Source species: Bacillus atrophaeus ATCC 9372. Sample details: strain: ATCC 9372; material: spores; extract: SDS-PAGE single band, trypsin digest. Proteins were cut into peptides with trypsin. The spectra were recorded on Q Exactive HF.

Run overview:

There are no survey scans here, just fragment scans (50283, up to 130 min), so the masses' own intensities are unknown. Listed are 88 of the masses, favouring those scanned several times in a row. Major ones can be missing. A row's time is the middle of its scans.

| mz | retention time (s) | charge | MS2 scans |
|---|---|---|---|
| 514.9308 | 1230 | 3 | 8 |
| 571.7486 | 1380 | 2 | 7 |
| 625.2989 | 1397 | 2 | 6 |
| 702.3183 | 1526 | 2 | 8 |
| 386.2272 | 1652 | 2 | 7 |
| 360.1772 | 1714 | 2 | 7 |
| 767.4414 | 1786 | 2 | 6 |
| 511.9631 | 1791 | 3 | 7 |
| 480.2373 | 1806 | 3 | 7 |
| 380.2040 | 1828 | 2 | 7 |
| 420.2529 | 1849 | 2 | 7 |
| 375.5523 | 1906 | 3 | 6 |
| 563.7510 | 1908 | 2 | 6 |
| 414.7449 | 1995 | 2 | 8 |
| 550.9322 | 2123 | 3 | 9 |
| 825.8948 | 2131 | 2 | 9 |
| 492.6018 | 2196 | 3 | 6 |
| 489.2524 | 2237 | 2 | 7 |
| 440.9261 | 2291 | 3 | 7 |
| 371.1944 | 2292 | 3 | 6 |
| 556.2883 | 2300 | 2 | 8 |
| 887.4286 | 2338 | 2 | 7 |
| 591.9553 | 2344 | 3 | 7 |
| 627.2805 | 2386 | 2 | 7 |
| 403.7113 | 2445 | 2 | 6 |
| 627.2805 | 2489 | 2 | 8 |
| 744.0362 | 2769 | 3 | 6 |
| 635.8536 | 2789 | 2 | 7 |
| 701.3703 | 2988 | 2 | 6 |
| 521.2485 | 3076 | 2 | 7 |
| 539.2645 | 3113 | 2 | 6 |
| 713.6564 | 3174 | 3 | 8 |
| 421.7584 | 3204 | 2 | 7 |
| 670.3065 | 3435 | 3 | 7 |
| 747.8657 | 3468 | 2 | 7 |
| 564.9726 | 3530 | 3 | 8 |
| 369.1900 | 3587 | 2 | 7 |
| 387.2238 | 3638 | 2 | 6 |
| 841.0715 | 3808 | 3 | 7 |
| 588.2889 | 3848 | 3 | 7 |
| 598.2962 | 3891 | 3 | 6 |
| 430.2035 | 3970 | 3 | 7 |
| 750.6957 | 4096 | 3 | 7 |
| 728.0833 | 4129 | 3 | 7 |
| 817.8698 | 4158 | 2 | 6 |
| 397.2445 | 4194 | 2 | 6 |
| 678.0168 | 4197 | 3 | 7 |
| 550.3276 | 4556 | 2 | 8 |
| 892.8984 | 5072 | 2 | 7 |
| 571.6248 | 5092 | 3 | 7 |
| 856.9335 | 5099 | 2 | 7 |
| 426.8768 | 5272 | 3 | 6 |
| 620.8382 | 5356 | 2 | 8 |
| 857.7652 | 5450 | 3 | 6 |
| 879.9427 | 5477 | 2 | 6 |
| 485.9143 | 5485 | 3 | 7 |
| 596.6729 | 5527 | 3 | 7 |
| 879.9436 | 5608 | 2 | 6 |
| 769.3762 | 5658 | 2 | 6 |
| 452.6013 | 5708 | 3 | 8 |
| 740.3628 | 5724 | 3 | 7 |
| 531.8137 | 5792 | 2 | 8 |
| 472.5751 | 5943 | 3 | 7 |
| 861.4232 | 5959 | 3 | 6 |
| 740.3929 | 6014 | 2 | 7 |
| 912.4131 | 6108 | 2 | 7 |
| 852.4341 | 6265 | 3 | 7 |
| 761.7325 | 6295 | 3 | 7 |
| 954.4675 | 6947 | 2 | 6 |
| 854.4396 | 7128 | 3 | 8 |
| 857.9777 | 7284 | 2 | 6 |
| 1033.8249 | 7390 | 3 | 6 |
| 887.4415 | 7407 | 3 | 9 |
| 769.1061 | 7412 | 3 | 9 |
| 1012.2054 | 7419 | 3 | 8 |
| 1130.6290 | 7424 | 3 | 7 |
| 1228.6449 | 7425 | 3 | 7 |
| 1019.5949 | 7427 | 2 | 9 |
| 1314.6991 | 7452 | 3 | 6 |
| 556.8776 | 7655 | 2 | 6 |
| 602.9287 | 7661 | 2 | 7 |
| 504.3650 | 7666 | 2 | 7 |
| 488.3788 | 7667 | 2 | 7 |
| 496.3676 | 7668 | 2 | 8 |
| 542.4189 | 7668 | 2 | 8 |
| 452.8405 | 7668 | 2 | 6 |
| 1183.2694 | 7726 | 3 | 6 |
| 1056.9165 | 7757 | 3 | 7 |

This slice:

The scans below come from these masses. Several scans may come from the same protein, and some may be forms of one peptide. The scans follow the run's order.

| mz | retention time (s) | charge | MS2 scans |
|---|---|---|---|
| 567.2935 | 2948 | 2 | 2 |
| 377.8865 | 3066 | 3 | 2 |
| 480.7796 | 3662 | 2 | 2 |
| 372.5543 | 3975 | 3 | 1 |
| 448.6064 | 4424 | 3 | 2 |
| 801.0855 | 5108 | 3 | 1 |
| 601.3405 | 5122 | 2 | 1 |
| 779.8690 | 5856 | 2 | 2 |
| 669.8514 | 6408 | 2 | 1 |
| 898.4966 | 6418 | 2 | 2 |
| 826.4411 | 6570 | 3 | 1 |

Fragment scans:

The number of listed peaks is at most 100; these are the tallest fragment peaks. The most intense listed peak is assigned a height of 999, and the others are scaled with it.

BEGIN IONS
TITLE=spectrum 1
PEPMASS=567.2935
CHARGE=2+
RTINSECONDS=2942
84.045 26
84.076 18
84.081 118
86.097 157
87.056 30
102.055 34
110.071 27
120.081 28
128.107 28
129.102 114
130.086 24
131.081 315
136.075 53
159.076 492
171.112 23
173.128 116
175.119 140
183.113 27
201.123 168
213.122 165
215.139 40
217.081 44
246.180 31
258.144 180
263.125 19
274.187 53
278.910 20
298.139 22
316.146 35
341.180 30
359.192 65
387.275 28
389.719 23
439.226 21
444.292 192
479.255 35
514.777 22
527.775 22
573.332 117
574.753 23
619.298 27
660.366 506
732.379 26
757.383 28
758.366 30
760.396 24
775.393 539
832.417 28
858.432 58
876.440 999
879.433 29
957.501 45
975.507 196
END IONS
Identified fragments:
- y1, 175.12
- y2, 274.19
- y4, 444.29
- y5, 573.33
- y6, 660.37
- y7, 775.39
- y8, 876.44
- y9, 975.51
- b2, 159.08
- b3, 258.14
- b4, 359.19
- y7-H2O, 757.38
- y7-NH3, 758.37
- y8-H2O, 858.43
- y9-H2O, 957.50
- y9-H2O²⁺, 479.26
- b4-H2O, 341.18
- a2, 131.08
- int(AV), 171.11
- int(VT-CO), 173.13
- int(VT-H2O), 183.11
- int(VT), 201.12
- int(TD), 217.08
- immonium E-H2O, 84.05
- immonium L/I, 86.10
- immonium E, 102.06
Possible peptides:
  SAVTDSEGIVR: very high
Source protein: Tryptophan--tRNA ligase (trpS, A0ABN3Z9P5)

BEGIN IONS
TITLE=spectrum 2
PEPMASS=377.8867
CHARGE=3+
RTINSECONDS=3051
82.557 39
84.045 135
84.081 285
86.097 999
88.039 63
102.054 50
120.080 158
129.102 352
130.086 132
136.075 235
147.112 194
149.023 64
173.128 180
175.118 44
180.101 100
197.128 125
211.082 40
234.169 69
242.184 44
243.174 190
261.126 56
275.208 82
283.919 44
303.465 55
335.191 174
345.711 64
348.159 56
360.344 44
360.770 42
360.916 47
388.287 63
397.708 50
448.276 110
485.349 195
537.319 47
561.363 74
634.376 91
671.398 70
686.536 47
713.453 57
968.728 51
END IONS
Identified fragments:
- y1, 147.11
- y2, 275.21
- y3, 388.29
- y4, 485.35
- y4²⁺, 243.17
- y6, 671.40
- b2, 261.13
- b3, 348.16
- y1-H2O, 129.10
- y1-NH3, 130.09
- b2-CH4SO, 197.13
- int(LK), 242.18
- immonium K-NH3, 84.08
- immonium L/I, 86.10
- immonium D, 88.04
Possible peptides:
  IM(ox)SLADPLKK: very high
Source protein: Tryptophan--tRNA ligase (trpS, A0ABN3Z9P5)

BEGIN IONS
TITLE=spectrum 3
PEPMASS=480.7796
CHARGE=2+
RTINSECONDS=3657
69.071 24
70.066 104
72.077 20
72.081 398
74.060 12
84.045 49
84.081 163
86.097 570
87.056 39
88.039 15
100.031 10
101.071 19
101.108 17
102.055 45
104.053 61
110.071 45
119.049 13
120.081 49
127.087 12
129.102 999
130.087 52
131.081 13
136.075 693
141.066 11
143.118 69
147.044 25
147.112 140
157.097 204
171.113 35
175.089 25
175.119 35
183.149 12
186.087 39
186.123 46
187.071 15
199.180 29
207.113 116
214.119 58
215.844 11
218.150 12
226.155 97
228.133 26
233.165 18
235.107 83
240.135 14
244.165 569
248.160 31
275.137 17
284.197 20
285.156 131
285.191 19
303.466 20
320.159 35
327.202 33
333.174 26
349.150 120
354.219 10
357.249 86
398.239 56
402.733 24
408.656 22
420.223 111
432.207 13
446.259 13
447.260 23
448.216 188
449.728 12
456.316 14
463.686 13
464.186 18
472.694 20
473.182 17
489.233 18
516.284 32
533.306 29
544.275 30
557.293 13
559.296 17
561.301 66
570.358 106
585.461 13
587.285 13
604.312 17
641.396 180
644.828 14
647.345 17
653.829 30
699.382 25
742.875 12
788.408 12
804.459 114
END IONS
Identified fragments:
- y1, 147.11
- y2, 244.17
- y3, 357.25
- y4, 456.32
- y5, 570.36
- y6, 641.40
- y7, 804.46
- y7²⁺, 402.73
- b2, 157.10
- b3, 320.16
- b6, 604.31
- y1-NH3, 130.09
- y2-H2O, 226.16
- b6-NH3, 587.29
- b7-H2O, 699.38
- a2, 129.10
- int(AN), 186.09
- int(NV-CO), 186.12
- int(YA-CO), 207.11
- int(NV), 214.12
- int(YA), 235.11
- int(ANV), 285.16
- int(NVI), 327.20
- int(YAN), 349.15
- int(ANVI), 398.24
- int(VYAN), 448.22
- immonium P, 70.07
- immonium V, 72.08
- immonium K-NH3, 84.08
- immonium L/I, 86.10
- immonium N, 87.06
- immonium K, 101.11
- immonium Y, 136.08
Possible peptides:
  GVYANVIPK: very high
Source protein: Oxidoreductase, NAD(P)H-FMN and ferric iron reductase (BATR1942_02270, A0ABM5LU70)

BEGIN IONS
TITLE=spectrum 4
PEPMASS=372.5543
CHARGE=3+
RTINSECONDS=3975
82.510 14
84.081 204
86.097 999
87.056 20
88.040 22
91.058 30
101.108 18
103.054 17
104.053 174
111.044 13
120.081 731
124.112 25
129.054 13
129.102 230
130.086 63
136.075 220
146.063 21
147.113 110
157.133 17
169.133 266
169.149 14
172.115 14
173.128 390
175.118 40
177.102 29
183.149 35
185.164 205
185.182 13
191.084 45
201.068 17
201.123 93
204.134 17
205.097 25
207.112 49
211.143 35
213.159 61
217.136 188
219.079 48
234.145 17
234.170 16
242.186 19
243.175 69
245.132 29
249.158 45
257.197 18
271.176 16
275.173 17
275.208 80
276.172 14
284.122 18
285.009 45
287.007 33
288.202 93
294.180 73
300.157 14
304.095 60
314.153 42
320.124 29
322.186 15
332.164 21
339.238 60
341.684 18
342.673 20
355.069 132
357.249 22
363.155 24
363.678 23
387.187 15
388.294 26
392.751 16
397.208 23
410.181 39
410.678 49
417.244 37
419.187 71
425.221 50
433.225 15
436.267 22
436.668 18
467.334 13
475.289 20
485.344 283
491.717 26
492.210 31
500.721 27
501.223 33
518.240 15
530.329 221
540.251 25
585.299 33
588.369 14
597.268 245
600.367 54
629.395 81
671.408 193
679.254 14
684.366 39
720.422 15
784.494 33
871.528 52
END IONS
Against scan 2, the neutral mass is about 16.00 Da lighter. The peaks in common include scan 2's y1, y2, y3, y4, y4²⁺ and y6. Moved by the same mass: that scan's b2 to 245.13, b3 to 332.16.
Identified fragments:
- y1, 147.11
- y2, 275.21
- y3, 388.29
- y4, 485.34
- y4²⁺, 243.18
- y5, 600.37
- y6, 671.41
- y7, 784.49
- y7²⁺, 392.75
- y8, 871.53
- y8²⁺, 436.27
- b2, 245.13
- b3, 332.16
- y1-H2O, 129.10
- y1-NH3, 130.09
- y2-H2O, 257.20
- y4-H2O, 467.33
- b3-H2O, 314.15
- a2, 217.14
- int(ADP), 284.12
- int(LAD), 300.16
- int(PLK), 339.24
- int(SLAD), 387.19
- int(LADP), 397.21
- immonium K-NH3, 84.08
- immonium L/I, 86.10
- immonium D, 88.04
- immonium K, 101.11
- immonium M, 104.05
Possible peptides:
  IMSLADPLKK: very high
Source protein: Tryptophan--tRNA ligase (trpS, A0ABN3Z9P5)

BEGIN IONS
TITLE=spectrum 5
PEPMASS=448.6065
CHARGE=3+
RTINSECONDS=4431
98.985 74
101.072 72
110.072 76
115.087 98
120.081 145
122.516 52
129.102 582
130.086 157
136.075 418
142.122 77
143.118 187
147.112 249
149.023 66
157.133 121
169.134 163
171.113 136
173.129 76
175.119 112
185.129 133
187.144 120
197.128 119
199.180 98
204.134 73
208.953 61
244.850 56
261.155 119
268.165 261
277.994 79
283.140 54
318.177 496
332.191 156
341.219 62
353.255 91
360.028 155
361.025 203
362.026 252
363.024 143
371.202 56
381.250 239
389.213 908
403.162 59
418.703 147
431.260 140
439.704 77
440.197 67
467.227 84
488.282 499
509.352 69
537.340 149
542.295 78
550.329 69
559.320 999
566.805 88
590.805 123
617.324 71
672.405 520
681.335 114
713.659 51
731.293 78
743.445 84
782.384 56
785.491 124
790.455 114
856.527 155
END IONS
Identified fragments:
- y1, 147.11
- y2, 204.13
- y3, 261.16
- y4, 318.18
- b3, 389.21
- b4, 488.28
- b5, 559.32
- b6, 672.41
- b7, 785.49
- b8, 856.53
- y1-H2O, 129.10
- y1-NH3, 130.09
- b3-H2O, 371.20
- b5-NH3, 542.30
- int(VA-CO), 143.12
- int(AL-CO), 157.13
- int(PV-CO), 169.13
- int(VA), 171.11
- int(AL), 185.13
- int(PV), 197.13
- int(PVA), 268.17
- int(PVAL), 381.25
- immonium Y, 136.08
Possible peptides:
  YKPVALLAVAGGGK: very high
Source protein: Oxidoreductase, NAD(P)H-FMN and ferric iron reductase (BATR1942_02270, A0ABM5LU70)

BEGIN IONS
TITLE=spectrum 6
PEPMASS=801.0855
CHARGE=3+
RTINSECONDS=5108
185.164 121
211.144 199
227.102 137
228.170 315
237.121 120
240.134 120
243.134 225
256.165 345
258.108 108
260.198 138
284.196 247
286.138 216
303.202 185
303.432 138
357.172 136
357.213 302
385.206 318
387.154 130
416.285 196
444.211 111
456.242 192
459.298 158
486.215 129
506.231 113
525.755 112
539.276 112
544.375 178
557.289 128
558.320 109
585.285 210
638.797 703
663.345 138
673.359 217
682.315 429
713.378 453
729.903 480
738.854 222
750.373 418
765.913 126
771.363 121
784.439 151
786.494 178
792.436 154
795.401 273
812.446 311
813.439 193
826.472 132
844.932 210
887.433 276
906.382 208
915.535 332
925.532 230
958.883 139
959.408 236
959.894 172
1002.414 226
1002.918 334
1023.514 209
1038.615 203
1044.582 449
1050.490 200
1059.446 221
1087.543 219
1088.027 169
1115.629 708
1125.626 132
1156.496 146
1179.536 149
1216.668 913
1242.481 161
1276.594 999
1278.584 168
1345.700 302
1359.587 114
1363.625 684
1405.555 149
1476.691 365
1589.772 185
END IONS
Identified fragments:
- y2, 260.20
- y7, 663.35
- y8, 750.37
- y9, 887.43
- y10, 1050.49
- y10²⁺, 525.76
- y11, 1179.54
- y12, 1276.59
- y12²⁺, 638.80
- y13, 1363.63
- y13²⁺, 682.32
- y14, 1476.69
- y14²⁺, 738.85
- y15, 1589.77
- y15²⁺, 795.40
- y16²⁺, 844.93
- y21²⁺, 1087.54
- b2, 228.17
- b3, 357.21
- b7, 713.38
- b8, 812.45
- b9, 925.53
- b10, 1038.62
- b11, 1125.63
- b2-NH3, 211.14
- int(PE), 227.10
- int(ADA), 258.11
- int(DAV), 286.14
- int(ADAV), 357.17
- int(DAVV), 385.21
Possible peptides:
  VKEADAVVLLSPEYHSGMSGALK: very high
Source protein: Oxidoreductase, NAD(P)H-FMN and ferric iron reductase (BATR1942_02270, A0ABM5LU70)

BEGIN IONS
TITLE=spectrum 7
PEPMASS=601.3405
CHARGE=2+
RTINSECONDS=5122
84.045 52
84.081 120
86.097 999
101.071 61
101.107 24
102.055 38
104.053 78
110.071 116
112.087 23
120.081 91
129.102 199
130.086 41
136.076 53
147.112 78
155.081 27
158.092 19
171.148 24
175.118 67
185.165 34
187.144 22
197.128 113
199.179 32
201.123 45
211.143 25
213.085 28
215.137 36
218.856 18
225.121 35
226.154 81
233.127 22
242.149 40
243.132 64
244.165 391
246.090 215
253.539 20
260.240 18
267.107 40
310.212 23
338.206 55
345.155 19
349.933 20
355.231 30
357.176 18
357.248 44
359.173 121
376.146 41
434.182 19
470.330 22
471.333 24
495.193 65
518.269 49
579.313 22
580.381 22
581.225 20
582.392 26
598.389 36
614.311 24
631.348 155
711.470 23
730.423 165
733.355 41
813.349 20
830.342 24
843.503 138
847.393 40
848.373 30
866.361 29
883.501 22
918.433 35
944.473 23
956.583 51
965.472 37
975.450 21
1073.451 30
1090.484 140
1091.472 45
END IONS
Identified fragments:
- y1, 175.12
- y5, 518.27
- y6, 631.35
- y7, 730.42
- y8, 843.50
- y9, 956.58
- b2, 246.09
- b3, 359.17
- y1-NH3, 158.09
- immonium L/I, 86.10
- immonium M, 104.05
- immonium R-NH3, 112.09
Possible peptides:
  MNILVINGTAR: very high
Source protein: Oxidoreductase, NAD(P)H-FMN and ferric iron reductase (BATR1942_02270, A0ABM5LU70)

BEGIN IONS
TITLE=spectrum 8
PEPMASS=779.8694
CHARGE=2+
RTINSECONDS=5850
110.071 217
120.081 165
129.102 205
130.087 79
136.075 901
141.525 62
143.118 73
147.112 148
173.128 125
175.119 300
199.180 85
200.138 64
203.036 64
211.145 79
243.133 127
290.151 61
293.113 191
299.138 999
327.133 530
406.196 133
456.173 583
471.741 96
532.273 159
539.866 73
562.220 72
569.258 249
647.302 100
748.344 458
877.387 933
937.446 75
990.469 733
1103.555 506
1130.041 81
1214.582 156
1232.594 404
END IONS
Identified fragments:
- y1, 175.12
- y4, 532.27
- y5, 647.30
- y6, 748.34
- y7, 877.39
- y8, 990.47
- y9, 1103.56
- y10, 1232.59
- b2, 327.13
- b3, 456.17
- b4, 569.26
- y10-H2O, 1214.58
- a2, 299.14
- int(EL), 243.13
- int(YE), 293.11
- int(YEL), 406.20
- immonium Y, 136.08
Possible peptides:
  YYELIETDELDR: very high
Source protein: Tryptophan--tRNA ligase (trpS, A0ABN3Z9P5)

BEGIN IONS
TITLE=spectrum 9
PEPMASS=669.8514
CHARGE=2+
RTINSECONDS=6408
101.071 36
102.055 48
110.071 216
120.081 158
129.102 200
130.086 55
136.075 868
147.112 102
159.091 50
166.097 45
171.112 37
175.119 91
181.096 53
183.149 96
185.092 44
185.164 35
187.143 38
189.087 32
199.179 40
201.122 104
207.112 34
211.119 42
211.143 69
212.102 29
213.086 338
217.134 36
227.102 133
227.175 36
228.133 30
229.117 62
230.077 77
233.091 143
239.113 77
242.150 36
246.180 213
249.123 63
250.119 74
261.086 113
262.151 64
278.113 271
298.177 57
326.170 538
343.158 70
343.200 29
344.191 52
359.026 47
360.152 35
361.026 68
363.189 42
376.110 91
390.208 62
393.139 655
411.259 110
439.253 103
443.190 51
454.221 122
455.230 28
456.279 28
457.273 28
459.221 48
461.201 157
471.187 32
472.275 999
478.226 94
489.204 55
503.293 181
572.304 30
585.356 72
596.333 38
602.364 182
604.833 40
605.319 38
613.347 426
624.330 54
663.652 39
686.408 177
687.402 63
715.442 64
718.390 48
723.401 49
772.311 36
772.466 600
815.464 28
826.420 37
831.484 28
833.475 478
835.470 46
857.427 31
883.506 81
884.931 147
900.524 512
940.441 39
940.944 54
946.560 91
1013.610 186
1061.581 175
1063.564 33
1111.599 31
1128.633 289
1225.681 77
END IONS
Identified fragments:
- y1, 147.11
- y2, 246.18
- y4, 472.28
- y5, 585.36
- y6, 686.41
- y7, 833.48
- y8, 946.56
- y9, 1061.58
- b2, 278.11
- b3, 393.14
- y1-H2O, 129.10
- y1-NH3, 130.09
- y7-H2O, 815.46
- b2-NH3, 261.09
- b3-NH3, 376.11
- a2, 250.12
- int(NDI), 343.16
- immonium E, 102.06
- immonium F, 120.08
- immonium Y, 136.08
Possible peptides:
  YNDIFTIPEVK: very high
Source protein: Tryptophan--tRNA ligase (trpS, A0ABN3Z9P5)
Likely co-fragmented peptide: IPDIQGLVLQSR (2+, m/z 669.89): y1 175.12, b2 211.14, y2 262.15, b3 326.17, y3 390.21, b4 439.25, y4 503.29, y5 602.36, b6 624.33, y6 715.44, y7 772.47, y8 900.52, y9 1013.61, y10 1128.63, y11 1225.68

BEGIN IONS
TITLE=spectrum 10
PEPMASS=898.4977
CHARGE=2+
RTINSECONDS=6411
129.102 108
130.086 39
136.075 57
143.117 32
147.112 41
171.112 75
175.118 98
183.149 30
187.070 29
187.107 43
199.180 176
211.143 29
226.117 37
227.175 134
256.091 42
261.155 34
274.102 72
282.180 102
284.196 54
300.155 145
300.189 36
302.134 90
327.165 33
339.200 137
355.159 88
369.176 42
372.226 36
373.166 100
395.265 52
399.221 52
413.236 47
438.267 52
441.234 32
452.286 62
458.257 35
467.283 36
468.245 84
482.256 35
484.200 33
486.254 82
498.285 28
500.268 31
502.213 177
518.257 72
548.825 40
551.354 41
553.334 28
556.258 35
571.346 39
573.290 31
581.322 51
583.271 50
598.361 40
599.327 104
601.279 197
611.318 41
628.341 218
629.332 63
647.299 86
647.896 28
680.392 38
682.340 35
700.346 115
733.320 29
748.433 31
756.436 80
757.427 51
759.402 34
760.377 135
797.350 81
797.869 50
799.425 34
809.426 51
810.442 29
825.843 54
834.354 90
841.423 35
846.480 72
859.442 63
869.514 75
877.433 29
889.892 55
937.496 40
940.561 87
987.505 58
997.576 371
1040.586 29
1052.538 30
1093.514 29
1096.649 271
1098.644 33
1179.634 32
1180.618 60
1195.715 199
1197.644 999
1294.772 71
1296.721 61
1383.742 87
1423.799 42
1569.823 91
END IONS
Identified fragments:
- y1, 175.12
- y5, 628.34
- y6, 756.44
- y7, 869.51
- y8, 940.56
- y9, 997.58
- y10, 1096.65
- y10²⁺, 548.83
- y11, 1195.72
- y11²⁺, 598.36
- y12, 1294.77
- y12²⁺, 647.90
- y13, 1423.80
- b3, 302.13
- b4, 373.17
- b5, 502.21
- b6, 601.28
- b7, 700.35
- b8, 799.43
- y5-NH3, 611.32
- y16-NH3²⁺, 846.48
- b4-H2O, 355.16
- b5-H2O, 484.20
- b6-H2O, 583.27
- b7-H2O, 682.34
- a6, 573.29
- int(VAE), 300.16
- int(PIQ), 339.20
- int(VAEV), 399.22
Possible peptides:
  SDVAEVVVGALKPIQDR: very high
Source protein: Tryptophan--tRNA ligase (trpS, A0ABN3Z9P5)

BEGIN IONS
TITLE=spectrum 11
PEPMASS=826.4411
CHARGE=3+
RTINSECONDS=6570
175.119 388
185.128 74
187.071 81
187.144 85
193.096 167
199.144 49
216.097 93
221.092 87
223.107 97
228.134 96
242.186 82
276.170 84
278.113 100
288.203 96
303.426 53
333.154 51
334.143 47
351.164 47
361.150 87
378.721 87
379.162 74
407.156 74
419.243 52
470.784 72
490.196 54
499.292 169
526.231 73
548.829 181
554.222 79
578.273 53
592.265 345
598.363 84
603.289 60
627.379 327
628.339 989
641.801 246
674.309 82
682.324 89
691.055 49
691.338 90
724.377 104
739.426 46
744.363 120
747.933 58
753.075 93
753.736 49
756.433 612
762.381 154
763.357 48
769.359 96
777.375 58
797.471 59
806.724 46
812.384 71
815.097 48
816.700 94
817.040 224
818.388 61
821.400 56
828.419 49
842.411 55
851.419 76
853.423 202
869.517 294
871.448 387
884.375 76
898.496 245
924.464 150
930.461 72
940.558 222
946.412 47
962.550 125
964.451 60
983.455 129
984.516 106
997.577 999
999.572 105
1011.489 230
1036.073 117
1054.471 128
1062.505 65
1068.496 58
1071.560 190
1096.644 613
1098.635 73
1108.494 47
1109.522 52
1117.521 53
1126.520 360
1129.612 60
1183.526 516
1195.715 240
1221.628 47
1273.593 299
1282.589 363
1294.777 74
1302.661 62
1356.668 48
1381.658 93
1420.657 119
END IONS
Against scan 10, this peptide measures about 681.32 Da heavier. The peaks in common include scan 10's y7, y8, y9, y10, y10²⁺, y11, y11²⁺ and y12. Moved by the same mass: that scan's b3 to 983.46 (b9 here), b4 to 1054.47 (b10 here), b5 to 1183.53 (b11 here), b6 to 1282.59 (b12 here), b7 to 1381.66 (b13 here).
Identified fragments:
- y1, 175.12
- y5, 628.34
- y6, 756.43
- y6²⁺, 378.72
- y7, 869.52
- y8, 940.56
- y8²⁺, 470.78
- y9, 997.58
- y9²⁺, 499.29
- y10, 1096.64
- y10²⁺, 548.83
- y11, 1195.72
- y11²⁺, 598.36
- y12, 1294.78
- y14²⁺, 747.93
- y15²⁺, 797.47
- y17²⁺, 898.50
- y18²⁺, 962.55
- y19²⁺, 1036.07
- y21³⁺, 753.08
- b2, 221.09
- b3, 278.11
- b4, 407.16
- b5, 554.22
- b6, 682.32
- b7, 769.36
- b8, 884.38
- b9, 983.46
- b10, 1054.47
- b11, 1183.53
- b11²⁺, 592.27
- b12, 1282.59
- b12²⁺, 641.80
- b13, 1381.66
- b13²⁺, 691.34
- y14-NH3²⁺, 739.43
- b6-NH3²⁺, 333.15
- a2, 193.10
- a4, 379.16
- a5, 526.23
- int(AL), 185.13
- int(GE), 187.07
- int(VV), 199.14
- int(VGA), 228.13
- int(LK), 242.19
- int(FK), 276.17
Possible peptides:
  GYGEFKSDVAEVVVGALKPIQDR: very high
Source protein: Tryptophan--tRNA ligase (trpS, A0ABN3Z9P5)

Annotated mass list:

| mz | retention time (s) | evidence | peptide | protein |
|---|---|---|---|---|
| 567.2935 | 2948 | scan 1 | SAVTDSEGIVR | trpS |
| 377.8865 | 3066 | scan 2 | IM(ox)SLADPLKK | trpS |
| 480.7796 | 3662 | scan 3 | GVYANVIPK | Oxidoreductase, NAD(P)H-FMN and ferric iron reductase (A0ABM5LU70) |
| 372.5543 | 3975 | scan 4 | IMSLADPLKK | trpS |
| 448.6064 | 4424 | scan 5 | YKPVALLAVAGGGK | Oxidoreductase, NAD(P)H-FMN and ferric iron reductase (A0ABM5LU70) |
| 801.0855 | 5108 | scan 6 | VKEADAVVLLSPEYHSGMSGALK | Oxidoreductase, NAD(P)H-FMN and ferric iron reductase (A0ABM5LU70) |
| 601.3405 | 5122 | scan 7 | MNILVINGTAR | Oxidoreductase, NAD(P)H-FMN and ferric iron reductase (A0ABM5LU70) |
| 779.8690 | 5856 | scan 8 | YYELIETDELDR | trpS |
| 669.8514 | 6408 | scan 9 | YNDIFTIPEVK | trpS |
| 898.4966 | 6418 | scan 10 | SDVAEVVVGALKPIQDR | trpS |
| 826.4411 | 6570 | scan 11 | GYGEFKSDVAEVVVGALKPIQDR | trpS |

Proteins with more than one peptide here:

- Scans 1, 2, 4, 8, 9, 10 and 11: 6 peptides of Tryptophan--tRNA ligase (trpS, A0ABN3Z9P5). These scans cover residues 166-176, 184-193, 220-230 and 265-299 of its 330 residues.
- Scans 3, 5, 6 and 7: 4 peptides of Oxidoreductase, NAD(P)H-FMN and ferric iron reductase (BATR1942_02270, A0ABM5LU70). These scans cover residues 1-11, 61-83, 96-109 and 124-132 of its 174 residues.